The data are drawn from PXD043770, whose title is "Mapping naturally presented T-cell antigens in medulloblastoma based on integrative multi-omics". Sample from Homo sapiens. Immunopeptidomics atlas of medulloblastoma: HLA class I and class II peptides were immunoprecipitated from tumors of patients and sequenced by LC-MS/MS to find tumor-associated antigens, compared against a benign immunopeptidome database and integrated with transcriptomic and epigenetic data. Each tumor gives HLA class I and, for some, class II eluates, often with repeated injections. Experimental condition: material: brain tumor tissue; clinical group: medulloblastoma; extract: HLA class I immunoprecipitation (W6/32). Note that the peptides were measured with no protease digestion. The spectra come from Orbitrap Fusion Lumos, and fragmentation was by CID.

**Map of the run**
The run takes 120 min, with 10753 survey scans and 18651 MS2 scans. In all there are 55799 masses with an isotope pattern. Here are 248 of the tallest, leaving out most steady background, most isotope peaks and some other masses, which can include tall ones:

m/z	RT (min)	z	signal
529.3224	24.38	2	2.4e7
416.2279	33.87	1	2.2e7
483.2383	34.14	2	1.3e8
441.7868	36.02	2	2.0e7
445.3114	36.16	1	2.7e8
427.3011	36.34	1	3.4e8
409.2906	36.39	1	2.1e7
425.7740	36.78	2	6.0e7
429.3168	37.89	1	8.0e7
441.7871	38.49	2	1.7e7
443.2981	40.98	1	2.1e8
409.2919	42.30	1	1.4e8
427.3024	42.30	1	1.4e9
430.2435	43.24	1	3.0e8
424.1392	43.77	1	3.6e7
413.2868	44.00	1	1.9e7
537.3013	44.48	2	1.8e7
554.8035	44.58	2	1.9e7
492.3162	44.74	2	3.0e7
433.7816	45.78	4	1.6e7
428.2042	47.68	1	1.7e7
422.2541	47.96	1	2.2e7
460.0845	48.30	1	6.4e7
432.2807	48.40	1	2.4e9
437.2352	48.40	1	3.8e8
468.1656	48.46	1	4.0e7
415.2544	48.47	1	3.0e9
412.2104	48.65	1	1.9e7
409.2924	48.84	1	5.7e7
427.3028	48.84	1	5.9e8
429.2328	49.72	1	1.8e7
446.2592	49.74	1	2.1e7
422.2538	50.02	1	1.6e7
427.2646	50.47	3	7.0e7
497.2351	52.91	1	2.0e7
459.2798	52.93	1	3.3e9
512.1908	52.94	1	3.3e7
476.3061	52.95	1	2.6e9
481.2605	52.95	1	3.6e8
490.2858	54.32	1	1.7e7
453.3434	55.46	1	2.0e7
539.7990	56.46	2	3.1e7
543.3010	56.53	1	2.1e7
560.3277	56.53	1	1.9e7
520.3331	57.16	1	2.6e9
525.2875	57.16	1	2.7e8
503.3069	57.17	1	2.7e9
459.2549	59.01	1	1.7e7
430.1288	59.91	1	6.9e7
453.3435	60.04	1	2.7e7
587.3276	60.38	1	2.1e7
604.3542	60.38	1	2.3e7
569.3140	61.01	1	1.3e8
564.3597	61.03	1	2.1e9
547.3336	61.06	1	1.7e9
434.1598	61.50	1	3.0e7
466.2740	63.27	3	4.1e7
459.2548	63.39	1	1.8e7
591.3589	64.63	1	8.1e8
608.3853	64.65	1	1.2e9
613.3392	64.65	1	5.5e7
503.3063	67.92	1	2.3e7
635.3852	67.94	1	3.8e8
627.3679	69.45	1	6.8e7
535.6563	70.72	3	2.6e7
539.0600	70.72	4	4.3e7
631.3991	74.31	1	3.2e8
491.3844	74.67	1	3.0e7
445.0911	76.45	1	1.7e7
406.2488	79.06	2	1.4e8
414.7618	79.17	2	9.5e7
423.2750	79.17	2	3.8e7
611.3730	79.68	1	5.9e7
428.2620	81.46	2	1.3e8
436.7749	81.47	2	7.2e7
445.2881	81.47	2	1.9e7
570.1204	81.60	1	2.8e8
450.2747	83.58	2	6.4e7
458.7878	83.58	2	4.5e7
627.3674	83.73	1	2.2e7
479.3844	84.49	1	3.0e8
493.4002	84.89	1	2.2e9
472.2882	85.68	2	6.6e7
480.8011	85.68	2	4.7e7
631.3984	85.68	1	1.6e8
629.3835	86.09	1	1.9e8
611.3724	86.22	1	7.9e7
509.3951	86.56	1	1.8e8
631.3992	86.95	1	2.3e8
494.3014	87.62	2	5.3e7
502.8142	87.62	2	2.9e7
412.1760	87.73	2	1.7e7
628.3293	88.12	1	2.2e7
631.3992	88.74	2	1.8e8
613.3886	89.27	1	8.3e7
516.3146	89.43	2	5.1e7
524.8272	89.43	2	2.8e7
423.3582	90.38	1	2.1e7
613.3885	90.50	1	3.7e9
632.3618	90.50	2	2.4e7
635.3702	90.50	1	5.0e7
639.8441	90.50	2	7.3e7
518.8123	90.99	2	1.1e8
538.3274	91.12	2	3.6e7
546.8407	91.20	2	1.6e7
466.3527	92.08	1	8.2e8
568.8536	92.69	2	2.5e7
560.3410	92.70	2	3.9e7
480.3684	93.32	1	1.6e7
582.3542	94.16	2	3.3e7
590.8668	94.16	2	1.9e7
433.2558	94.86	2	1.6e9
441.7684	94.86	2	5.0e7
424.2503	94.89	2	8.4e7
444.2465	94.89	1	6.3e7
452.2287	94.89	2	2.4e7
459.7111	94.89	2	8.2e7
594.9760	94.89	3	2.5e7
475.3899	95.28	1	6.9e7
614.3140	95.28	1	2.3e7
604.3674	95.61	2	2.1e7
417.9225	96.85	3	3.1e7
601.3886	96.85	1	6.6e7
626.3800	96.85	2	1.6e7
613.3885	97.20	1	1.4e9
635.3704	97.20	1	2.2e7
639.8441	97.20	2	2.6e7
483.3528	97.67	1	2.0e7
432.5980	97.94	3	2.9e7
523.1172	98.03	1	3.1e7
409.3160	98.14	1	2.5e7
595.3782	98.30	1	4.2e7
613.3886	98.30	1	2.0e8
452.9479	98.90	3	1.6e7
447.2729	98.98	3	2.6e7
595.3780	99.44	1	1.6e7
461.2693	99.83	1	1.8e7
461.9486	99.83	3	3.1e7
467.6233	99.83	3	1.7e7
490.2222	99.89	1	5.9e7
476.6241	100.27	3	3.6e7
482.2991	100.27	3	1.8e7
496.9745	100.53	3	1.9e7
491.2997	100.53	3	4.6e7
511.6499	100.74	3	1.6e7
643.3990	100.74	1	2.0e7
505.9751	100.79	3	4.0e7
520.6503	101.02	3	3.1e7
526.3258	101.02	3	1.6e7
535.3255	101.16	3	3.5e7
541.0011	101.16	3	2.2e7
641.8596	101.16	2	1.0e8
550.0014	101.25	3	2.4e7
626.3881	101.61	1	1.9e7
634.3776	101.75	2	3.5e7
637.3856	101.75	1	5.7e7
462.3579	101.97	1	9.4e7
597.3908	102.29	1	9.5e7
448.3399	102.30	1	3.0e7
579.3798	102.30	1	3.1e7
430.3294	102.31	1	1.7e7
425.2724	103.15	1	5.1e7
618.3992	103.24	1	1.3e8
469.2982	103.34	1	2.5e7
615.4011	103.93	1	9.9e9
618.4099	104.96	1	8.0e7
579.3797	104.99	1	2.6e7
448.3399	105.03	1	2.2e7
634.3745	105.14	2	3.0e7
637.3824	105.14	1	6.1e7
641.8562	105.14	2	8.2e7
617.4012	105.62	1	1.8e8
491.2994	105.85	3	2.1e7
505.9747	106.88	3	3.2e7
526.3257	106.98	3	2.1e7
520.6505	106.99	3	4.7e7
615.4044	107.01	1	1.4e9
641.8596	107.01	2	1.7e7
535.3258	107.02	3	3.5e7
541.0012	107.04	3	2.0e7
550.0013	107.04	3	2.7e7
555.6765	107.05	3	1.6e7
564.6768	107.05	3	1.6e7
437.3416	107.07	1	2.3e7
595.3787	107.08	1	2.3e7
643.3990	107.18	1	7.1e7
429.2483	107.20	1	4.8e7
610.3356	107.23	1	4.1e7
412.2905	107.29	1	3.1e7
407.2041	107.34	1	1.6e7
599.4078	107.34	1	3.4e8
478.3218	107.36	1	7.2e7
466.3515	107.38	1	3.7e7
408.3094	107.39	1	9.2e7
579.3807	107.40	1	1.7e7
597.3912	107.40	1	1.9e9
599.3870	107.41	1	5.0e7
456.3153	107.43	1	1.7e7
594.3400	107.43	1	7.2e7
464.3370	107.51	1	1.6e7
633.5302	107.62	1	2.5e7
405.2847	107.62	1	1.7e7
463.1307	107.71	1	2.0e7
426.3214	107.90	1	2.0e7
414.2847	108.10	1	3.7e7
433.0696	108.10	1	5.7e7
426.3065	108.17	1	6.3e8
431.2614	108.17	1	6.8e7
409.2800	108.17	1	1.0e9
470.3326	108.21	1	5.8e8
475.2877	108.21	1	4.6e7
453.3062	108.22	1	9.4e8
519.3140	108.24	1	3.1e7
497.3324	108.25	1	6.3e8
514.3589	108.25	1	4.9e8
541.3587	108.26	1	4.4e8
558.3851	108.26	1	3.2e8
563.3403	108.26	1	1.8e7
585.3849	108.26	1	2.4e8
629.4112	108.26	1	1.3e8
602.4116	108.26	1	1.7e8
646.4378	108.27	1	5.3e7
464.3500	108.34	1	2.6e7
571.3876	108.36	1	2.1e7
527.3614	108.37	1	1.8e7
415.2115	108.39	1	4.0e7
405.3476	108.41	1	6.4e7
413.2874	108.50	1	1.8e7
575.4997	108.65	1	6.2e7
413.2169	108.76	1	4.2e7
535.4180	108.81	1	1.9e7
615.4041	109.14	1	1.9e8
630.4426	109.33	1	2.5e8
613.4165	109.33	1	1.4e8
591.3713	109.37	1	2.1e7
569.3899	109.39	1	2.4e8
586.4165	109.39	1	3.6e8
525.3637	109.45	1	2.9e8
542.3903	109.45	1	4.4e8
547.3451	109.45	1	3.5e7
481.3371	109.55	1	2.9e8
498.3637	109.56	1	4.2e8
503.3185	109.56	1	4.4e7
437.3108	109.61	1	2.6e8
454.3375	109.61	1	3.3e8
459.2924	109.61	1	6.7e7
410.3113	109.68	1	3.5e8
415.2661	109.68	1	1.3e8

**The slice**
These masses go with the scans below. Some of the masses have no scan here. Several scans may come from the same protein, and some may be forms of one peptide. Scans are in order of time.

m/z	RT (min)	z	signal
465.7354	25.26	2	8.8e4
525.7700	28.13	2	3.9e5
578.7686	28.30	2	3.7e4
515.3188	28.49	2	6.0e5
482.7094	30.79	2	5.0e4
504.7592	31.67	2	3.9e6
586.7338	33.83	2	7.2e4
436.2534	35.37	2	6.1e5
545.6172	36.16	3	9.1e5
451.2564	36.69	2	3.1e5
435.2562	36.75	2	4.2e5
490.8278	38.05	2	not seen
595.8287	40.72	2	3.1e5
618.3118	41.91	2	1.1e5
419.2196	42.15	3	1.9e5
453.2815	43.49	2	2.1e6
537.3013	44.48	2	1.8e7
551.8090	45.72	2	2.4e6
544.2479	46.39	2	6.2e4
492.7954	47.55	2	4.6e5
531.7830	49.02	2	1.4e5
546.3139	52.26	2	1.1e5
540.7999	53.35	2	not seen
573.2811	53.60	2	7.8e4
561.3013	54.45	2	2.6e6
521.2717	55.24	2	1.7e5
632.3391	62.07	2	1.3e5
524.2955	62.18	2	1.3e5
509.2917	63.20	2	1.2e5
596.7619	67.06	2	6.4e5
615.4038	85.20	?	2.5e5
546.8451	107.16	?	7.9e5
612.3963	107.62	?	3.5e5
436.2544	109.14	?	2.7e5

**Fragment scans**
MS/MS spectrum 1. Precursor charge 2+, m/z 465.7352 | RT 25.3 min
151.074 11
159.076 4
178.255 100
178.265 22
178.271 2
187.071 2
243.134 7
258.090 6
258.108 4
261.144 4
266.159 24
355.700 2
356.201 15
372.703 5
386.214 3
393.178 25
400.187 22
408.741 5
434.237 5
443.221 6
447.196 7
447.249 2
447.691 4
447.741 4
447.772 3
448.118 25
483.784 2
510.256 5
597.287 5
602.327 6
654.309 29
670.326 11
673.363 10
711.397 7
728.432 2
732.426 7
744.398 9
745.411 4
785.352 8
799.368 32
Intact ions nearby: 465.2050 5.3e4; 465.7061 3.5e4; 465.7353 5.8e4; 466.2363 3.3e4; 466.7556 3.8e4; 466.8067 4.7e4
Possible sequences:
1. DAAARNAEL | almost certain
Source protein: Glial fibrillary acidic protein (GFAP, P14136)
Peaks accounted for:
| m/z | ion |
|---|---|
| 159.076 | a2 |
| 187.071 | b2 |
| 243.134 | y2-18 |
| 258.108 | b3 |
| 261.144 | y2 |
| 372.703 | y7^2 |
| 400.187 | b8^2 |
| 602.327 | y5 |
| 670.326 | b7 |
| 673.363 | y6 |
| 744.398 | y7 |
| 799.368 | b8 |
Likely interfering peptide: GSMGSFSEK, charge 2, m/z 465.20; its peaks: y4 510.256, y5 597.287, y6 654.309, y7 785.352

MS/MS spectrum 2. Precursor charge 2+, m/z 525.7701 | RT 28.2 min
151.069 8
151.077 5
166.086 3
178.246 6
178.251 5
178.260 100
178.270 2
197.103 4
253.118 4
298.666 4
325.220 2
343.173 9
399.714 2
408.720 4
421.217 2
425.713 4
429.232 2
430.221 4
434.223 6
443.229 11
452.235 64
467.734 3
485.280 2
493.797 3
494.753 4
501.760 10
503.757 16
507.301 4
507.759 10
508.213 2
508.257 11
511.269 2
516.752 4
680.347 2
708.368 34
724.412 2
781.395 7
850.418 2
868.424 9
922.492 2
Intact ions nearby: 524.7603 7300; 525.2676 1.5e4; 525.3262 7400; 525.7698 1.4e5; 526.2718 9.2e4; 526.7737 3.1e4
Possible sequences: no peptide assigned

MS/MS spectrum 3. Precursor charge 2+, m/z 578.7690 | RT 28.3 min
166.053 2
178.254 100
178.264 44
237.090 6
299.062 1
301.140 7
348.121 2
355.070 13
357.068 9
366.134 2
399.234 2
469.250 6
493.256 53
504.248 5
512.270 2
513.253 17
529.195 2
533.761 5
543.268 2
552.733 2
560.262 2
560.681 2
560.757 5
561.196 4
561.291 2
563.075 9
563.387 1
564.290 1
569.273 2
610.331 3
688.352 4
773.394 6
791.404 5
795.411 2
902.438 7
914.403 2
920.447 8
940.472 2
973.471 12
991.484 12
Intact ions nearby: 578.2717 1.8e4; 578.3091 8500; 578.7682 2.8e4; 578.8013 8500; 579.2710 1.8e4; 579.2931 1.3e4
Possible sequences:
1. EIRTQYEAM[+15.9949] | almost certain
Source protein: Glial fibrillary acidic protein (GFAP, P14136)
Peaks accounted for:
| m/z | ion |
|---|---|
| 166.053 | y1 |
| 237.090 | y2 |
| 348.121 | y3-18 |
| 366.134 | y3 |
| 399.234 | b3 |
| 529.195 | y4 |
| 610.331 | b5-18 |
| 773.394 | b6-18 |
| 791.404 | b6 |
| 902.438 | b7-18 |
| 914.403 | y7 |
| 920.447 | b7 |
| 973.471 | b8-18 |
| 991.484 | b8 |

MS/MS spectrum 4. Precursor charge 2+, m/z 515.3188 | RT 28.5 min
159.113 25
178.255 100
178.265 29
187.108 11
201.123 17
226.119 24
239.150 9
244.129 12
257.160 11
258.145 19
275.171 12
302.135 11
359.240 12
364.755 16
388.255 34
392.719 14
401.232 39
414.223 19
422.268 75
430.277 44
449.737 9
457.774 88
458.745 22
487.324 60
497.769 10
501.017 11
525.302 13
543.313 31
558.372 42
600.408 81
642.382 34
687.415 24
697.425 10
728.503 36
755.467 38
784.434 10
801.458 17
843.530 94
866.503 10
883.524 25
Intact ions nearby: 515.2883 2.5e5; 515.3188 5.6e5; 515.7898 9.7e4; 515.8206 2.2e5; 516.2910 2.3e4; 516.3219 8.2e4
Possible sequences:
1. SVDKIVIQK | almost certain
Source protein: Heterogeneous nuclear ribonucleoprotein A1 (HNRNPA1, P09651) (or a close relative)
Peaks accounted for:
| m/z | ion |
|---|---|
| 159.113 | a2 |
| 187.108 | b2 |
| 244.129 | DK internal |
| 257.160 | y2-18 |
| 258.145 | y2-17 |
| 275.171 | y2 |
| 302.135 | b3 |
| 364.755 | y6^2 |
| 388.255 | y3 |
| 422.268 | y7^2 |
| 487.324 | y4 |
| 525.302 | b5-18 |
| 543.313 | b5 |
| 600.408 | y5 |
| 642.382 | b6 |
| 728.503 | y6 |
| 755.467 | b7 |
| 843.530 | y7 |
| 866.503 | b8-17 |
| 883.524 | b8 |

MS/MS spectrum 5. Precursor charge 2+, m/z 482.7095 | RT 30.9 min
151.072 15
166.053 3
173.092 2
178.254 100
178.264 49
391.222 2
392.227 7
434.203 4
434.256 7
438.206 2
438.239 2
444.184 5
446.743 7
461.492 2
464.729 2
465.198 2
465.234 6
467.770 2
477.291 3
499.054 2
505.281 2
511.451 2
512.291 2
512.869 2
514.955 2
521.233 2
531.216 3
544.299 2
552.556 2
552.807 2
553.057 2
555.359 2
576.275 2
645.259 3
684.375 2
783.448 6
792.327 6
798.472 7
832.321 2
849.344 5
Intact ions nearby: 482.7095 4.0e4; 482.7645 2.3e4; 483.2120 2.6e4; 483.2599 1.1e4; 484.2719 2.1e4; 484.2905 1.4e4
Possible sequences:
1. NNQSSNFGP | highly likely
Source protein: Heterogeneous nuclear ribonucleoprotein A1 (HNRNPA1, P09651) (or a close relative)
Peaks accounted for:
| m/z | ion |
|---|---|
| 173.092 | y2 |
| 434.203 | y4 |
| 444.184 | b4 |
| 521.233 | y5 |
| 531.216 | b5 |
| 645.259 | b6 |
| 792.327 | b7 |
| 832.321 | b8-17 |
| 849.344 | b8 |

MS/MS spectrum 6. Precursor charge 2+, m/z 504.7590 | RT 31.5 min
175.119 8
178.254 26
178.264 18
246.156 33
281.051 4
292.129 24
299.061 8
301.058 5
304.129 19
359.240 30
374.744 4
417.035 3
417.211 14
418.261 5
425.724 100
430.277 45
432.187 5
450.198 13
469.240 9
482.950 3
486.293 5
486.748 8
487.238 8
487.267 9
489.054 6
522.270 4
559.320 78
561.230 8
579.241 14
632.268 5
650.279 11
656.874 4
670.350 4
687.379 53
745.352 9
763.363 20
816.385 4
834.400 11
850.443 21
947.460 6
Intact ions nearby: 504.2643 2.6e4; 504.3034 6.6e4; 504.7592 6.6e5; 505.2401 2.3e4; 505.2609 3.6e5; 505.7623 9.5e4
Possible sequences:
1. ASYQEALAR | almost certain
Source protein: Glial fibrillary acidic protein (GFAP, P14136)
Peaks accounted for:
| m/z | ion |
|---|---|
| 175.119 | y1 |
| 246.156 | y2 |
| 292.129 | YQ internal |
| 304.129 | b3-18 |
| 359.240 | y3 |
| 417.211 | y7-17^2 |
| 425.724 | y7^2 |
| 430.277 | y4 |
| 432.187 | b4-18 |
| 450.198 | b4 |
| 469.240 | y8^2 |
| 559.320 | y5 |
| 561.230 | b5-18 |
| 579.241 | b5 |
| 632.268 | b6-18 |
| 650.279 | b6 |
| 670.350 | y6-17 |
| 687.379 | y6 |
| 745.352 | b7-18 |
| 763.363 | b7 |
| 816.385 | b8-18 |
| 834.400 | b8 |
| 850.443 | y7 |

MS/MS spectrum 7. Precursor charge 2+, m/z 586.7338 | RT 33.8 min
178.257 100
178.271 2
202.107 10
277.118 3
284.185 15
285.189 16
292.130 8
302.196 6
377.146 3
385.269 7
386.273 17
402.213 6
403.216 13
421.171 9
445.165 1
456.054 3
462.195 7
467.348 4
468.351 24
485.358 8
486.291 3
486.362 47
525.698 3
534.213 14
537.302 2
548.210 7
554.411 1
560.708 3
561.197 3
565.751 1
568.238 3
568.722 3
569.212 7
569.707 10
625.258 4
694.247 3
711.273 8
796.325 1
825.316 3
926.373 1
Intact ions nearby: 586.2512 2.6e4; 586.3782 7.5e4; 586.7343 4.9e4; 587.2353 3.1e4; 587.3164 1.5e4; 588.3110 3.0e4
Possible sequences:
1. NDFGNYNNQS | highly likely
Source protein: Heterogeneous nuclear ribonucleoprotein A1 (HNRNPA1, P09651) (or a close relative)
Peaks accounted for:
| m/z | ion |
|---|---|
| 377.146 | b3 |
| 445.165 | y4-17 |
| 462.195 | y4 |
| 548.210 | b5 |
| 625.258 | y5 |
| 694.247 | b6-17 |
| 711.273 | b6 |
| 796.325 | y7 |
| 825.316 | b7 |
| 926.373 | y8-17 |

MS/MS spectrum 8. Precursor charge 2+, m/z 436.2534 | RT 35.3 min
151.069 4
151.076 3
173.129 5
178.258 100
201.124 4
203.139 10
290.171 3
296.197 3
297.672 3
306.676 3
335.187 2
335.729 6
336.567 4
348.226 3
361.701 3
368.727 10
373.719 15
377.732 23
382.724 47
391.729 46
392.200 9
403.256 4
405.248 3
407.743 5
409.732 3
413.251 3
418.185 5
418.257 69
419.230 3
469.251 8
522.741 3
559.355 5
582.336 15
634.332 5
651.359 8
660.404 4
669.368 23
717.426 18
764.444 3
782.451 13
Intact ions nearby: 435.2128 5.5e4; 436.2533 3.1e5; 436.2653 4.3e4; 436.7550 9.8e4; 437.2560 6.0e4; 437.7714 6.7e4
Possible sequences:
1. GPGTRLSLA | almost certain
Source protein: Glial fibrillary acidic protein (GFAP, P14136)
Peaks accounted for:
| m/z | ion |
|---|---|
| 173.129 | LS-28 internal |
| 201.124 | LS internal |
| 203.139 | y2 |
| 290.171 | y3 |
| 335.187 | b7^2 |
| 382.724 | b8-18^2 |
| 391.729 | b8^2 |
| 403.256 | y4 |
| 407.743 | y8^2 |
| 469.251 | b5 |
| 559.355 | y5 |
| 582.336 | b6 |
| 651.359 | b7-18 |
| 660.404 | y6 |
| 669.368 | b7 |
| 717.426 | y7 |
| 764.444 | b8-18 |
| 782.451 | b8 |

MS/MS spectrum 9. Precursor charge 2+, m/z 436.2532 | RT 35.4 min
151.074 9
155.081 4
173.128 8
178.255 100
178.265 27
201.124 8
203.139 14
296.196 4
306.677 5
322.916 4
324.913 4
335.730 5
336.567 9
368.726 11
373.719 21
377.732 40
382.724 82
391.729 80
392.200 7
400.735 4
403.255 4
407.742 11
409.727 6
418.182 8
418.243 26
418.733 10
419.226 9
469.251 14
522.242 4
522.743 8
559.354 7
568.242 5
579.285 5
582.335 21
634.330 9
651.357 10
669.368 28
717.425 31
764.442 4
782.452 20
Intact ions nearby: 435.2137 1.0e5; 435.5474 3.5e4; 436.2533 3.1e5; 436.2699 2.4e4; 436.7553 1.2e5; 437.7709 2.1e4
Same precursor as scan 8 and at about the same time. Shared peaks include scan 8's b7, b8, b8^2, y2, y4, y5, y7 and y8^2.
Possible sequences:
1. GPGTRLSLA | almost certain
Source protein: Glial fibrillary acidic protein (GFAP, P14136)
Peaks accounted for:
| m/z | ion |
|---|---|
| 155.081 | b2 |
| 173.128 | LS-28 internal |
| 201.124 | LS internal |
| 203.139 | y2 |
| 382.724 | b8-18^2 |
| 391.729 | b8^2 |
| 403.255 | y4 |
| 407.742 | y8^2 |
| 469.251 | b5 |
| 559.354 | y5 |
| 582.335 | b6 |
| 651.357 | b7-18 |
| 669.368 | b7 |
| 717.425 | y7 |
| 764.442 | b8-18 |
| 782.452 | b8 |

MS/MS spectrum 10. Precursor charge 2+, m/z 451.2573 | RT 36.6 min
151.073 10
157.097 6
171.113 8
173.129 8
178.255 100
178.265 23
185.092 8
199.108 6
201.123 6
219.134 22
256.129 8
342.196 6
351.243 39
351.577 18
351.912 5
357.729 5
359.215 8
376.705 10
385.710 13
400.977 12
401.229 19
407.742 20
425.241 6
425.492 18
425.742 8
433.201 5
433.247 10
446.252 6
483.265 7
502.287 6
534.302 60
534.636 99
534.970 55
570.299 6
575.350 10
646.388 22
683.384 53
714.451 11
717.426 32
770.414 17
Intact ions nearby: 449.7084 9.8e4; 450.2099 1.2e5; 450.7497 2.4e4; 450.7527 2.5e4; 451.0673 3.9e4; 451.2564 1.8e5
Possible sequences:
1. SPAARSLSL | almost certain
Source protein: Periaxin (PRX, Q9BXM0)
Peaks accounted for:
| m/z | ion |
|---|---|
| 157.097 | a2 |
| 185.092 | b2 |
| 201.123 | y2-18 |
| 219.134 | y2 |
| 256.129 | b3 |
| 342.196 | b7^2 |
| 359.215 | y7^2 |
| 376.705 | b8-18^2 |
| 385.710 | b8^2 |
| 407.742 | y8^2 |
| 483.265 | b5 |
| 570.299 | b6 |
| 575.350 | y5 |
| 646.388 | y6 |
| 683.384 | b7 |
| 717.426 | y7 |
| 770.414 | b8 |

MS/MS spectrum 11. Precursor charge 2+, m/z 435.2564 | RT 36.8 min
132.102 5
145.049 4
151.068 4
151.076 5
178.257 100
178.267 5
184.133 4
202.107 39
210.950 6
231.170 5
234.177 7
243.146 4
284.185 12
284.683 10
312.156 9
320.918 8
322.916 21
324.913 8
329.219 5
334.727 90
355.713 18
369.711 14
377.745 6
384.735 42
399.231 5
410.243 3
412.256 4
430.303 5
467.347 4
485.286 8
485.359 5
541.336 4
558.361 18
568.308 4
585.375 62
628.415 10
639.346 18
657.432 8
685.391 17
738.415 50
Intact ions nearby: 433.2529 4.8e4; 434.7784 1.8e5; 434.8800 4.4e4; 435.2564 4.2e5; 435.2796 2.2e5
Possible sequences:
1. DPVQKAVL | more likely than not
2. DPVQKAVI | less likely
Source protein: Zinc finger protein 385A (ZNF385A, Q96PM9) (or a close relative)
Peaks accounted for, taking the likeliest candidate:
| m/z | ion |
|---|---|
| 132.102 | y1 |
| 231.170 | y2 |
| 312.156 | b3 |
| 329.219 | y6^2 |
| 369.711 | b7^2 |
| 377.745 | y7^2 |
| 430.303 | y4 |
| 541.336 | y5-17 |
| 558.361 | y5 |
| 568.308 | b5 |
| 639.346 | b6 |
| 657.432 | y6 |
| 738.415 | b7 |

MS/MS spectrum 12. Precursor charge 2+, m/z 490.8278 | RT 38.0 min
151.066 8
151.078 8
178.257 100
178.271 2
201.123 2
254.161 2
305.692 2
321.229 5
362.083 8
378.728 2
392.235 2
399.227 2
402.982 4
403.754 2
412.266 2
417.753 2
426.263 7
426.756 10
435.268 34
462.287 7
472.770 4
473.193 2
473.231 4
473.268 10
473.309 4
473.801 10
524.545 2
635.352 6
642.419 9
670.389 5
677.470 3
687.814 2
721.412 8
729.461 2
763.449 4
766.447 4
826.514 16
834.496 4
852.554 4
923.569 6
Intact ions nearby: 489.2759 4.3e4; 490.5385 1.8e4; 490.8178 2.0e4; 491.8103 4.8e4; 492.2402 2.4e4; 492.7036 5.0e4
Possible sequences:
1. KPLPLKTAL | about even
Source protein: Forkhead box protein N2 (FOXN2, P32314), if the peptide is right
Peaks accounted for:
| m/z | ion |
|---|---|
| 321.229 | b3-18 |
| 642.419 | y6 |
| 677.470 | b6 |
| 852.554 | y8 |

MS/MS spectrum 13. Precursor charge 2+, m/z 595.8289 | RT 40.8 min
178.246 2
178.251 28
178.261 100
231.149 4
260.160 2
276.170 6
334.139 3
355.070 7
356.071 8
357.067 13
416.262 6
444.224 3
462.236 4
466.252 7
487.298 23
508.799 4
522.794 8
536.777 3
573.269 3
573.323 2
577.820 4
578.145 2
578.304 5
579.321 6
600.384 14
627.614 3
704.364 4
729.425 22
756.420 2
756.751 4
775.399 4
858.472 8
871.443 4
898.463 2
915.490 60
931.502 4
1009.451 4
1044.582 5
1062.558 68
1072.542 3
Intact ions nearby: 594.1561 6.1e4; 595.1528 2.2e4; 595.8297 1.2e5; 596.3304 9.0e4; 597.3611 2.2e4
Possible sequences:
1. KFGEEIARLQ | almost certain
Source protein: Programmed cell death 6-interacting protein (PDCD6IP, Q8WUM4)
Peaks accounted for:
| m/z | ion |
|---|---|
| 260.160 | y2 |
| 276.170 | b2 |
| 334.139 | FGE internal |
| 416.262 | y3 |
| 444.224 | b4-18 |
| 462.236 | b4 |
| 466.252 | b8^2 |
| 487.298 | y4 |
| 522.794 | b9^2 |
| 573.269 | b5-18 |
| 600.384 | y5 |
| 704.364 | b6 |
| 729.425 | y6 |
| 775.399 | b7 |
| 858.472 | y7 |
| 898.463 | y8-17 |
| 915.490 | y8 |
| 931.502 | b8 |
| 1044.582 | b9 |
| 1062.558 | y9 |

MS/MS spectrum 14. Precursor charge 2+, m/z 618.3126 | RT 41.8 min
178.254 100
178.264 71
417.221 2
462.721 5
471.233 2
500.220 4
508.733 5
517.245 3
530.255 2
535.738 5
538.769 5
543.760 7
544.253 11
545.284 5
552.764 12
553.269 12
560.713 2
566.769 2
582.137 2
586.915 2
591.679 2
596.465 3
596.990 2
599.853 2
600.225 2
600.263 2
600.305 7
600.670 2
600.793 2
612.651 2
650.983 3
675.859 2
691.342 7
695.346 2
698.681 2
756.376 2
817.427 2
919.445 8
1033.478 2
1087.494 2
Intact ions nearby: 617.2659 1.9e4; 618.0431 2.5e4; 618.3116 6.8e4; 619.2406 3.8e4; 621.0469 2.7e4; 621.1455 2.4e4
Possible sequences:
1. YPRQPNYNAL | almost certain
Source protein: AT-rich interactive domain-containing protein 1A (ARID1A, O14497)
Peaks accounted for:
| m/z | ion |
|---|---|
| 417.221 | b3 |
| 508.733 | b8-17^2 |
| 517.245 | b8^2 |
| 543.760 | b9-18^2 |
| 544.253 | b9-17^2 |
| 545.284 | b4 |
| 552.764 | b9^2 |
| 553.269 | b9^2 13C |
| 691.342 | y6 |
| 756.376 | b6 |
| 919.445 | b7 |
| 1033.478 | b8 |
| 1087.494 | b9-17 |

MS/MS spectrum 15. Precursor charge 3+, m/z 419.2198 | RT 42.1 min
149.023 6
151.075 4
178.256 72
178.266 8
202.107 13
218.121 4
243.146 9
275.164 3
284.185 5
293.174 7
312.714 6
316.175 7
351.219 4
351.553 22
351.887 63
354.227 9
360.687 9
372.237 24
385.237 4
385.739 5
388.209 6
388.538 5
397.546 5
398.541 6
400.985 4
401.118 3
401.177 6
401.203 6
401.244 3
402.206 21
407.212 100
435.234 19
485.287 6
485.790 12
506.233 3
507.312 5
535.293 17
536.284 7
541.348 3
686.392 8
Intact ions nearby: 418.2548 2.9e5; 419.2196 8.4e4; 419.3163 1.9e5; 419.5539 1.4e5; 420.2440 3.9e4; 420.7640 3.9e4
Possible sequences: no confident match

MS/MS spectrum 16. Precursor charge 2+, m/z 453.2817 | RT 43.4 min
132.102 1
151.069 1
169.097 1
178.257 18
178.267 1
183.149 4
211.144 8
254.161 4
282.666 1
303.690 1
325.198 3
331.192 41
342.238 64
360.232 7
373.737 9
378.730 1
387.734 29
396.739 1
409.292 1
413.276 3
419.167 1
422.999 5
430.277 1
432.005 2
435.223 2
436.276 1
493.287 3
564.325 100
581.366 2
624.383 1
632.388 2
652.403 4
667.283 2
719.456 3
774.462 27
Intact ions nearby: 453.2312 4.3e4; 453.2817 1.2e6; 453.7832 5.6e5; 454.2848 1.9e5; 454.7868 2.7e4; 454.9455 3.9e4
Possible sequences:
1. RPAPAAPLL | almost certain
Source protein: Zinc finger protein 385A (ZNF385A, Q96PM9)
Peaks accounted for:
| m/z | ion |
|---|---|
| 132.102 | y1 |
| 169.097 | PA internal |
| 183.149 | PL-28 internal |
| 211.144 | PL internal |
| 254.161 | b2 |
| 282.666 | b6^2 |
| 325.198 | b3 |
| 331.192 | b7^2 |
| 342.238 | y3 |
| 378.730 | b8-18^2 |
| 387.734 | b8^2 |
| 413.276 | y4 |
| 493.287 | b5 |
| 564.325 | b6 |
| 581.366 | y6 |
| 652.403 | y7 |
| 774.462 | b8 |

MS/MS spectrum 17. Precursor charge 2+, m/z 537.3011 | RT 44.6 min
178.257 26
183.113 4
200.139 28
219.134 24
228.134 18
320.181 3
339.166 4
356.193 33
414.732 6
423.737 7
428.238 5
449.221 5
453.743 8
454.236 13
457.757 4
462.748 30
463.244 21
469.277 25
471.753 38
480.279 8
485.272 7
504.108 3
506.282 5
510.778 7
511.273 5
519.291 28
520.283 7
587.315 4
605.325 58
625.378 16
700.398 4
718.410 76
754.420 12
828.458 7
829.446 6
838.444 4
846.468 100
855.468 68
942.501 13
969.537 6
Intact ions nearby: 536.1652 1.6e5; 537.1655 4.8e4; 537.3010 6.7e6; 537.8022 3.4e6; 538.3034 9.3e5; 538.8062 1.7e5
Possible sequences:
1. NLQIRETSL | almost certain
Source protein: Glial fibrillary acidic protein (GFAP, P14136)
Peaks accounted for:
| m/z | ion |
|---|---|
| 200.139 | a2 |
| 219.134 | y2 |
| 228.134 | b2 |
| 320.181 | y3 |
| 339.166 | b3-17 |
| 356.193 | b3 |
| 414.732 | y7-18^2 |
| 423.737 | y7^2 |
| 428.238 | b7^2 |
| 449.221 | y4 |
| 462.748 | b8-18^2 |
| 463.244 | b8-17^2 |
| 469.277 | b4 |
| 471.753 | b8^2 |
| 480.279 | y8^2 |
| 587.315 | y5-18 |
| 605.325 | y5 |
| 625.378 | b5 |
| 700.398 | y6-18 |
| 718.410 | y6 |
| 754.420 | b6 |
| 828.458 | y7-18 |
| 829.446 | y7-17 |
| 838.444 | b7-17 |
| 846.468 | y7 |
| 855.468 | b7 |
| 942.501 | b8 |

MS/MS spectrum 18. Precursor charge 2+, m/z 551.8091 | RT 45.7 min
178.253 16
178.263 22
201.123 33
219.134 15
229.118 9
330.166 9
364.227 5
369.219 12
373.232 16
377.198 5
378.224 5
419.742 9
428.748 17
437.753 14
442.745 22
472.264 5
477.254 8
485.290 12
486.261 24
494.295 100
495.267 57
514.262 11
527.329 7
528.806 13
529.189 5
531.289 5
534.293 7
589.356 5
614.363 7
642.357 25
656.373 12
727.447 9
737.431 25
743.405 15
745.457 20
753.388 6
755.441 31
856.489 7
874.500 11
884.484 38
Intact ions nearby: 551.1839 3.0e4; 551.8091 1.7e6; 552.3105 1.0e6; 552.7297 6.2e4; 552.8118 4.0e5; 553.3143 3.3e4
Possible sequences:
1. DLERKIESL | almost certain
Source protein: Glial fibrillary acidic protein (GFAP, P14136)
Peaks accounted for:
| m/z | ion |
|---|---|
| 201.123 | a2 |
| 219.134 | y2 |
| 229.118 | b2 |
| 330.166 | a3 |
| 364.227 | y6-18^2 |
| 369.219 | b6-18^2 |
| 373.232 | y6^2 |
| 378.224 | b6^2 |
| 428.748 | y7-18^2 |
| 437.753 | y7^2 |
| 442.745 | b7^2 |
| 477.254 | b8-18^2 |
| 485.290 | y8-18^2 |
| 486.261 | b8^2 |
| 494.295 | y8^2 |
| 514.262 | b4 |
| 527.329 | LERK internal |
| 589.356 | y5 |
| 614.363 | a5 |
| 642.357 | b5 |
| 727.447 | y6-18 |
| 737.431 | b6-18 |
| 745.457 | y6 |
| 755.441 | b6 |
| 856.489 | y7-18 |
| 874.500 | y7 |
| 884.484 | b7 |

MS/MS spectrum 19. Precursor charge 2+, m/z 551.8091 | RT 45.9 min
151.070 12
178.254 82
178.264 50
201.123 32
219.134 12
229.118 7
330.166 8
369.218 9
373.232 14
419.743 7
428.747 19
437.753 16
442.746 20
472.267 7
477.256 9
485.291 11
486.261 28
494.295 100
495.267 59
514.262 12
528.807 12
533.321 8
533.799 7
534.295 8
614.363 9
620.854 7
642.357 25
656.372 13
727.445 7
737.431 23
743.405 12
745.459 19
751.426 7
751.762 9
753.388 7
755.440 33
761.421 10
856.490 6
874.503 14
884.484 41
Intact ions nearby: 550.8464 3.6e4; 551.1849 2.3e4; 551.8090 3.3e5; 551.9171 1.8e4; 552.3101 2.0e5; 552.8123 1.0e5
The same precursor as scan 18 and at about the same time. Recurring here: that scan's b7^2, b8^2, y2, y6, y6^2, y7, y7^2 and y8^2.
Possible sequences:
1. DLERKIESL | almost certain
Source protein: Glial fibrillary acidic protein (GFAP, P14136)
Peaks accounted for:
| m/z | ion |
|---|---|
| 201.123 | a2 |
| 219.134 | y2 |
| 229.118 | b2 |
| 330.166 | a3 |
| 369.218 | b6-18^2 |
| 373.232 | y6^2 |
| 428.747 | y7-18^2 |
| 437.753 | y7^2 |
| 442.746 | b7^2 |
| 477.256 | b8-18^2 |
| 485.291 | y8-18^2 |
| 486.261 | b8^2 |
| 494.295 | y8^2 |
| 514.262 | b4 |
| 614.363 | a5 |
| 642.357 | b5 |
| 727.445 | y6-18 |
| 737.431 | b6-18 |
| 745.459 | y6 |
| 755.440 | b6 |
| 856.490 | y7-18 |
| 874.503 | y7 |
| 884.484 | b7 |

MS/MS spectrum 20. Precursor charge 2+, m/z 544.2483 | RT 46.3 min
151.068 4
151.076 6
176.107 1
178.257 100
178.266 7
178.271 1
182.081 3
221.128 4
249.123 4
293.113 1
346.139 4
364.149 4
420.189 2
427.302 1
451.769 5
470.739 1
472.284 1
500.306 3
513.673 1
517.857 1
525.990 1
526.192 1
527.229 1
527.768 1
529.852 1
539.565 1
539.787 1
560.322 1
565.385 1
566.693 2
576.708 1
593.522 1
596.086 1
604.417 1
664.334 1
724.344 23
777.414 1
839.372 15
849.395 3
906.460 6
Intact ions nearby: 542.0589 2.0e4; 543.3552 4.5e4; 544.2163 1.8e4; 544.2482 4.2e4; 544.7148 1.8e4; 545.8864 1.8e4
Possible sequences:
1. FTDPRTMGY | almost certain
Source protein: Phosphomannomutase 2 (PMM2, O15305)
Peaks accounted for:
| m/z | ion |
|---|---|
| 182.081 | y1 |
| 221.128 | a2 |
| 249.123 | b2 |
| 346.139 | b3-18 |
| 364.149 | b3 |
| 420.189 | y7^2 |
| 724.344 | y6 |
| 839.372 | y7 |
| 849.395 | b7 |

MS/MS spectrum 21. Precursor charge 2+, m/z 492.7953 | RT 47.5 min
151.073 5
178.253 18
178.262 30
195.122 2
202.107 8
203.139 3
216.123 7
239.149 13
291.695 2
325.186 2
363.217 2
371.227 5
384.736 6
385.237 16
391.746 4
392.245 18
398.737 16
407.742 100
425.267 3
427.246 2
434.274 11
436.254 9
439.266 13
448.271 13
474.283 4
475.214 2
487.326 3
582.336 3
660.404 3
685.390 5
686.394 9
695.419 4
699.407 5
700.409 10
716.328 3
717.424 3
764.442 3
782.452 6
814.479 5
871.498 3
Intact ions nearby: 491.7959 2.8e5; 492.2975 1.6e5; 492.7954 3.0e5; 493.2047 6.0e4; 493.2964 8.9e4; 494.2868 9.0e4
Against scan 8, this peptide measures about 113.08 Da heavier. The peaks in common include that scan's y2, y6, y7 and y8^2. Shifted by that mass, divided by the ion's charge: that scan's b5 to 582.336 (b6 here), b6 to 695.419 (b7 here), b7 to 782.452 (b8 here), b8^2 to 448.271 (b9^2 here).
Possible sequences:
1. LGPGTRLSLA | almost certain
Source protein: Glial fibrillary acidic protein (GFAP, P14136)
Peaks accounted for:
| m/z | ion |
|---|---|
| 203.139 | y2 |
| 325.186 | b4 |
| 398.737 | y8-18^2 |
| 407.742 | y8^2 |
| 427.246 | y9-18^2 |
| 436.254 | y9^2 |
| 439.266 | b9-18^2 |
| 448.271 | b9^2 |
| 582.336 | b6 |
| 660.404 | y6 |
| 695.419 | b7 |
| 717.424 | y7 |
| 764.442 | b8-18 |
| 782.452 | b8 |
| 814.479 | y8 |
| 871.498 | y9 |

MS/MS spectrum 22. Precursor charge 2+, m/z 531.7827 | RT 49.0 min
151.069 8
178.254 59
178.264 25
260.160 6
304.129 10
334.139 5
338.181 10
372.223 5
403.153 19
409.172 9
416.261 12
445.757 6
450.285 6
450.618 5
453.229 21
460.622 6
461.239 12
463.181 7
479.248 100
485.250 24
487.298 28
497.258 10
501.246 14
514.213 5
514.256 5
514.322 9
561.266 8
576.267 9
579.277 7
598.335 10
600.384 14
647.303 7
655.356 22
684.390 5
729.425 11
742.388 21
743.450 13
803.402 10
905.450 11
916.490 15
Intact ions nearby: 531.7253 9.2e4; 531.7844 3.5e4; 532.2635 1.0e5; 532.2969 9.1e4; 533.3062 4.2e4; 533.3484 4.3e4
Relative to scan 13, the neutral mass is about 128.09 Da lighter. The peaks in common include scan 13's y2, y3, y4, y5 and y6. Moved by the same mass: scan 13's b4 to 334.139 (b3 here), b6 to 576.267 (b5 here), b7 to 647.303 (b6 here), b8 to 803.402 (b7 here), b9 to 916.490 (b8 here).
Possible sequences:
1. FGEEIARLQ | almost certain
Source protein: Programmed cell death 6-interacting protein (PDCD6IP, Q8WUM4)
Peaks accounted for:
| m/z | ion |
|---|---|
| 260.160 | y2 |
| 334.139 | b3 |
| 416.261 | y3 |
| 463.181 | b4 |
| 487.298 | y4 |
| 576.267 | b5 |
| 600.384 | y5 |
| 647.303 | b6 |
| 729.425 | y6 |
| 803.402 | b7 |
| 916.490 | b8 |

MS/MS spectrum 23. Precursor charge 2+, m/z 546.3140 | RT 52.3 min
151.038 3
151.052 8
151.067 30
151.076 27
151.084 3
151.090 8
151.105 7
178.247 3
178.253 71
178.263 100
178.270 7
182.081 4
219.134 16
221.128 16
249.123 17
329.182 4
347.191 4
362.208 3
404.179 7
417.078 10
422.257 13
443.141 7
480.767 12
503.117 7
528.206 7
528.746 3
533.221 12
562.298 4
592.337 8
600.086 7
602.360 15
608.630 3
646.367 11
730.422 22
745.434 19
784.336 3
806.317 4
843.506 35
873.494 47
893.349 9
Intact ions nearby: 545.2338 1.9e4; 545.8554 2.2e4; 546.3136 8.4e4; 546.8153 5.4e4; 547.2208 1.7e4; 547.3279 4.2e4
Possible sequences:
1. TFIQRVQSL | almost certain
Source protein: DENN domain-containing protein 3 (DENND3, A2RUS2)
Peaks accounted for:
| m/z | ion |
|---|---|
| 219.134 | y2 |
| 221.128 | a2 |
| 249.123 | b2 |
| 329.182 | y3-18 |
| 347.191 | y3 |
| 362.208 | b3 |
| 422.257 | y7^2 |
| 480.767 | b8^2 |
| 602.360 | y5 |
| 646.367 | b5 |
| 730.422 | y6 |
| 745.434 | b6 |
| 843.506 | y7 |
| 873.494 | b7 |

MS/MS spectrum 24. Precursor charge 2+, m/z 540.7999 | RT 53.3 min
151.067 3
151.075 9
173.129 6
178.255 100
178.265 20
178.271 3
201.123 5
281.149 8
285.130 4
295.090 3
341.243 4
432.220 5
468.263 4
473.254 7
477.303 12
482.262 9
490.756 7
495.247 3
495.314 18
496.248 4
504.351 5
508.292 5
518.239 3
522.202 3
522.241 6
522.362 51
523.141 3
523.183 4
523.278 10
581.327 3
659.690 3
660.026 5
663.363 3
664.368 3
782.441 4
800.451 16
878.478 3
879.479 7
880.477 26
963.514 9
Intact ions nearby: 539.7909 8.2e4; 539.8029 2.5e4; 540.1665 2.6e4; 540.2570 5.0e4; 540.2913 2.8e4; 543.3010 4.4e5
Possible sequences:
1. SLSKLGDVYV | highly likely
Source protein: Phosphoglycerate kinase 1 (PGK1, P00558) (or a close relative)
Peaks accounted for:
| m/z | ion |
|---|---|
| 173.129 | a2 |
| 201.123 | b2 |
| 281.149 | y2 |
| 473.254 | b9-18^2 |
| 482.262 | b9^2 |
| 495.247 | y4 |
| 782.441 | b8-18 |
| 800.451 | b8 |
| 880.477 | y8 |
| 963.514 | b9 |

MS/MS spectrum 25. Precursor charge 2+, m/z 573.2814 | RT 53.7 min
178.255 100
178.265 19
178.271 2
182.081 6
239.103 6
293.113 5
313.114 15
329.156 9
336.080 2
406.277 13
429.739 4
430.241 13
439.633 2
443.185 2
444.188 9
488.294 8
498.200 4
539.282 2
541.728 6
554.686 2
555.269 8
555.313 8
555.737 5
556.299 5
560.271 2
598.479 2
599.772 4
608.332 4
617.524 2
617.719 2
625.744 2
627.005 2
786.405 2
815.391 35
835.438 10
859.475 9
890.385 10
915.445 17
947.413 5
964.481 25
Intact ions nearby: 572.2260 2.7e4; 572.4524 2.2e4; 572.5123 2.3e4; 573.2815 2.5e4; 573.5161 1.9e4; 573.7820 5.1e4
Possible sequences:
1. VMEKSFLEY | almost certain
Source protein: Ubiquitin-conjugating enzyme E2 Z (UBE2Z, Q9H832)
Peaks accounted for:
| m/z | ion |
|---|---|
| 182.081 | y1 |
| 293.113 | y2-18 |
| 786.405 | y6 |
| 835.438 | b7 |
| 915.445 | y7 |
| 964.481 | b8 |

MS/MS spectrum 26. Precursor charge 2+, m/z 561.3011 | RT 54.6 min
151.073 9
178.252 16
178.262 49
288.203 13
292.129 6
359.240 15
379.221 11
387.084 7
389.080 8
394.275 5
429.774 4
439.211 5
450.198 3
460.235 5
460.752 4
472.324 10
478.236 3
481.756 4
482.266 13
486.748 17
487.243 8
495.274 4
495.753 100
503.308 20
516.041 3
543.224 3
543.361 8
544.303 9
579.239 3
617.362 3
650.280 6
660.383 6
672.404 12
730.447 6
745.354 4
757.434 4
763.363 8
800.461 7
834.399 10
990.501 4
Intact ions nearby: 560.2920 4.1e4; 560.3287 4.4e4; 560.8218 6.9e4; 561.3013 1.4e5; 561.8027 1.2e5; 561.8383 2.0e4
Compared with scan 6, the neutral mass is about 113.08 Da heavier. The peaks in common include scan 6's b4, b5, b6, b7 and b8. Moved by the same mass: scan 6's y1 to 288.203 (y2 here), y2 to 359.240 (y3 here), y3 to 472.324 (y4 here), y4 to 543.361 (y5 here), y5 to 672.404 (y6 here).
Possible sequences:
1. ASYQEALARL | almost certain
Source protein: Glial fibrillary acidic protein (GFAP, P14136)
Peaks accounted for:
| m/z | ion |
|---|---|
| 288.203 | y2 |
| 292.129 | YQ internal |
| 359.240 | y3 |
| 450.198 | b4 |
| 472.324 | y4 |
| 482.266 | y8^2 |
| 486.748 | b9-18^2 |
| 487.243 | b9-17^2 |
| 495.753 | b9^2 |
| 543.361 | y5 |
| 579.239 | b5 |
| 650.280 | b6 |
| 672.404 | y6 |
| 745.354 | b7-18 |
| 763.363 | b7 |
| 800.461 | y7 |
| 834.399 | b8 |
| 990.501 | b9 |

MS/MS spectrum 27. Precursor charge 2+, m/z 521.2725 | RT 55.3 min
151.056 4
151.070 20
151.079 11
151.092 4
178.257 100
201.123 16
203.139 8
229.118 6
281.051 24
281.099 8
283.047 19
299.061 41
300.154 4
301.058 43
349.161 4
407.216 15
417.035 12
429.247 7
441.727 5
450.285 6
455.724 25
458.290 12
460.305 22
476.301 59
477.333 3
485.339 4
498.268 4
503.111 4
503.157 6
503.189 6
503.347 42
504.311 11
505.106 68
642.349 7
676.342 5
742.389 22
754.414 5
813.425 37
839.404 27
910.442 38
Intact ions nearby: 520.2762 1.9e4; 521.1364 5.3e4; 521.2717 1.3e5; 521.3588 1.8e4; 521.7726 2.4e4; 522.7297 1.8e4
Possible sequences:
1. DLAGRYYAL | almost certain
Source protein: Creatine kinase B-type (CKB, P12277)
Peaks accounted for:
| m/z | ion |
|---|---|
| 201.123 | a2 |
| 203.139 | y2 |
| 229.118 | b2 |
| 300.154 | b3 |
| 407.216 | y7^2 |
| 455.724 | b8^2 |
| 676.342 | b6 |
| 742.389 | y6 |
| 813.425 | y7 |
| 839.404 | b7 |
| 910.442 | b8 |

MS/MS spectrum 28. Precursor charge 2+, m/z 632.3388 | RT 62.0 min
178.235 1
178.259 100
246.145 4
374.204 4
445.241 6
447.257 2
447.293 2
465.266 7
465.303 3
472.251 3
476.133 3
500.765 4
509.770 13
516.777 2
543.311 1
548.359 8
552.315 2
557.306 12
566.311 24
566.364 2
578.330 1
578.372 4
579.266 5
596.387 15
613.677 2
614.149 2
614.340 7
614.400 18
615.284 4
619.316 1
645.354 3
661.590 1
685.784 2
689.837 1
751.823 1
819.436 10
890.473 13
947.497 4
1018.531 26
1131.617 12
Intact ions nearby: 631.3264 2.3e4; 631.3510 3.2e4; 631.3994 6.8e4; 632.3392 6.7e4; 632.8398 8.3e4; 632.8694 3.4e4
Possible sequences:
1. TRVDFSLAGALN | almost certain
Source protein: Glial fibrillary acidic protein (GFAP, P14136)
Peaks accounted for:
| m/z | ion |
|---|---|
| 246.145 | y2 |
| 374.204 | y4 |
| 445.241 | y5 |
| 472.251 | b4 |
| 500.765 | b10-18^2 |
| 509.770 | b10^2 |
| 557.306 | b11-18^2 |
| 566.311 | b11^2 |
| 619.316 | b5 |
| 645.354 | y7 |
| 819.436 | b7 |
| 890.473 | b8 |
| 947.497 | b9 |
| 1018.531 | b10 |
| 1131.617 | b11 |

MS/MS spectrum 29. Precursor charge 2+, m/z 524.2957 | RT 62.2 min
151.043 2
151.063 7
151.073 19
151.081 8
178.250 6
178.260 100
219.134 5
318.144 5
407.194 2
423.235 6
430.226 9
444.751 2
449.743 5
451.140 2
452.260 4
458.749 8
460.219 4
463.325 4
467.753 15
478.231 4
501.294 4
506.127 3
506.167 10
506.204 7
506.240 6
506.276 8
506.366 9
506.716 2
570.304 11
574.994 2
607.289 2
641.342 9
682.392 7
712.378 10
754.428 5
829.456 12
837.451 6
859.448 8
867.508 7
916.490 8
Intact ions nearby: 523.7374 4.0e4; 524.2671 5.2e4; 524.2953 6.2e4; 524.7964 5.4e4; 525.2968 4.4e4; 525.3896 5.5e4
Possible sequences:
1. LPTRVDFSL | almost certain
Source protein: Glial fibrillary acidic protein (GFAP, P14136)
Peaks accounted for:
| m/z | ion |
|---|---|
| 219.134 | y2 |
| 449.743 | b8-18^2 |
| 458.749 | b8^2 |
| 467.753 | y8^2 |
| 682.392 | b6 |
| 829.456 | b7 |
| 837.451 | y7 |
| 916.490 | b8 |

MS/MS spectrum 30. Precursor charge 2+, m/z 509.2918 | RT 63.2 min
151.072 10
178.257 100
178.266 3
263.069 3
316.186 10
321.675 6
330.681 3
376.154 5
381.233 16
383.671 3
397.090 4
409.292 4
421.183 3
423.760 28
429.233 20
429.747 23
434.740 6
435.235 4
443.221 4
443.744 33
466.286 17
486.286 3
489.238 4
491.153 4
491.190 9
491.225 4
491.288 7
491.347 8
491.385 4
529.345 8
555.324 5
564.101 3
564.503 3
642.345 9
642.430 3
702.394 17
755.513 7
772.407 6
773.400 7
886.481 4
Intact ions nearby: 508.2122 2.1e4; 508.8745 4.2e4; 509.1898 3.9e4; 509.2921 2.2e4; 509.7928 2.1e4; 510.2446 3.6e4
Possible sequences:
1. DM[+15.9949]LIRQLL | almost certain
Source protein: RNA-binding protein 25 (RBM25, P49756)
Peaks accounted for:
| m/z | ion |
|---|---|
| 263.069 | b2 |
| 376.154 | b3 |
| 434.740 | b7-18^2 |
| 435.235 | b7-17^2 |
| 443.744 | b7^2 |
| 489.238 | b4 |
| 529.345 | y4 |
| 642.430 | y5 |
| 755.513 | y6 |
| 773.400 | b6 |
| 886.481 | b7 |

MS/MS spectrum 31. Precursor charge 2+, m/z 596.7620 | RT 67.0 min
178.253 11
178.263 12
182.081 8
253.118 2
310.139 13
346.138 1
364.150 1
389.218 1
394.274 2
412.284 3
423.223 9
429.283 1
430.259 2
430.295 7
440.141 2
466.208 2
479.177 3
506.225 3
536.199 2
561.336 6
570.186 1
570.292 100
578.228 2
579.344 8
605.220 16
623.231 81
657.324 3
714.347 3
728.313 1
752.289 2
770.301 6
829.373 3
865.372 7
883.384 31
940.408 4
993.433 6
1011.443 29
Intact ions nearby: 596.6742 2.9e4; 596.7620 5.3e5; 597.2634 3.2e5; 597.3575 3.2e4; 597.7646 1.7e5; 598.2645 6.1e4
Possible sequences:
1. FSEDGSFIGAY | almost certain
Source protein: Neural cell adhesion molecule L1-like protein (CHL1, O00533)
Peaks accounted for:
| m/z | ion |
|---|---|
| 182.081 | y1 |
| 253.118 | y2 |
| 310.139 | y3 |
| 346.138 | b3-18 |
| 364.150 | b3 |
| 389.218 | FIGA internal |
| 423.223 | y4 |
| 479.177 | b4 |
| 536.199 | b5 |
| 570.292 | y5 |
| 605.220 | b6-18 |
| 623.231 | b6 |
| 657.324 | y6 |
| 714.347 | y7 |
| 752.289 | b7-18 |
| 770.301 | b7 |
| 829.373 | y8 |
| 865.372 | b8-18 |
| 883.384 | b8 |
| 940.408 | b9 |
| 993.433 | b10-18 |
| 1011.443 | b10 |

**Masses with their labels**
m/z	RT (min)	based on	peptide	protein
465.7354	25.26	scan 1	DAAARNAEL	GFAP
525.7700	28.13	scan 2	no label	-
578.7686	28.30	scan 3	EIRTQYEAM[+15.9949]	GFAP
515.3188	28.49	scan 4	SVDKIVIQK	HNRNPA1 (or a close relative)
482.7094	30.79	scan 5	NNQSSNFGP	HNRNPA1 (or a close relative)
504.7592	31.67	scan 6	ASYQEALAR	GFAP
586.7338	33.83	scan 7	NDFGNYNNQS	HNRNPA1 (or a close relative)
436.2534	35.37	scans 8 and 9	GPGTRLSLA	GFAP
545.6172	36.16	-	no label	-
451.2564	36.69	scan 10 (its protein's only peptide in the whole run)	SPAARSLSL	PRX (rests on one peptide)
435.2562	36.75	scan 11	DPVQKAVL (I or L uncertain)	ZNF385A (or a close relative)
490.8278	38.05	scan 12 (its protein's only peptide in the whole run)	KPLPLKTAL (only a guess)	FOXN2, if the peptide is right (rests on one peptide)
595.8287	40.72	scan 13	KFGEEIARLQ	PDCD6IP
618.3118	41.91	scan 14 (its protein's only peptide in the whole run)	YPRQPNYNAL	ARID1A (rests on one peptide)
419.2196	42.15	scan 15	no label	-
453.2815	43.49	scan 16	RPAPAAPLL	ZNF385A
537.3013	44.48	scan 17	NLQIRETSL	GFAP
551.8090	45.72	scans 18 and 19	DLERKIESL	GFAP
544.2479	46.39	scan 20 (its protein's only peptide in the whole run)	FTDPRTMGY	PMM2 (rests on one peptide)
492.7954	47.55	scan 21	LGPGTRLSLA	GFAP
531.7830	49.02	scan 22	FGEEIARLQ	PDCD6IP
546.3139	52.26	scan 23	TFIQRVQSL	DENND3
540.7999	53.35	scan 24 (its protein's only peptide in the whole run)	SLSKLGDVYV	PGK1 (or a close relative) (rests on one peptide)
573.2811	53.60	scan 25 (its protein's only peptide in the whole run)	VMEKSFLEY	UBE2Z (rests on one peptide)
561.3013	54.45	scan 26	ASYQEALARL	GFAP
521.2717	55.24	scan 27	DLAGRYYAL	CKB
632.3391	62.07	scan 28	TRVDFSLAGALN	GFAP
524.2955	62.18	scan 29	LPTRVDFSL	GFAP
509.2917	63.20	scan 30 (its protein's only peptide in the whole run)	DM[+15.9949]LIRQLL	RBM25 (rests on one peptide)
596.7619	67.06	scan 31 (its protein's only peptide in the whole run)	FSEDGSFIGAY	CHL1 (rests on one peptide)
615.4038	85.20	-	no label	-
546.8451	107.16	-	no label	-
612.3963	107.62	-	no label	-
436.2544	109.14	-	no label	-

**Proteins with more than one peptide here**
- Scans 1, 3, 6, 8, 9, 17, 18, 19, 21, 26, 28 and 29: 10 peptides of Glial fibrillary acidic protein (GFAP, P14136). These scans cover residues 31-40, 46-59, 185-193, 237-245, 266-274, 322-331 and 386-394 of its 432 residues.
- Scans 4, 5 and 7: 3 peptides of Heterogeneous nuclear ribonucleoprotein A1 (HNRNPA1, P09651). These scans cover residues 158-166 and 313-327 of its 372 residues. Each could also come from a close relative.
- Scans 11 and 16: 2 peptides of Zinc finger protein 385A (ZNF385A, Q96PM9). These scans cover residues 51-58 and 349-357 of its 386 residues. 1 of the peptides could also come from a close relative.
- Scans 13 and 22: 2 peptides of Programmed cell death 6-interacting protein (PDCD6IP, Q8WUM4). These scans cover residues 269-278 of its 868 residues.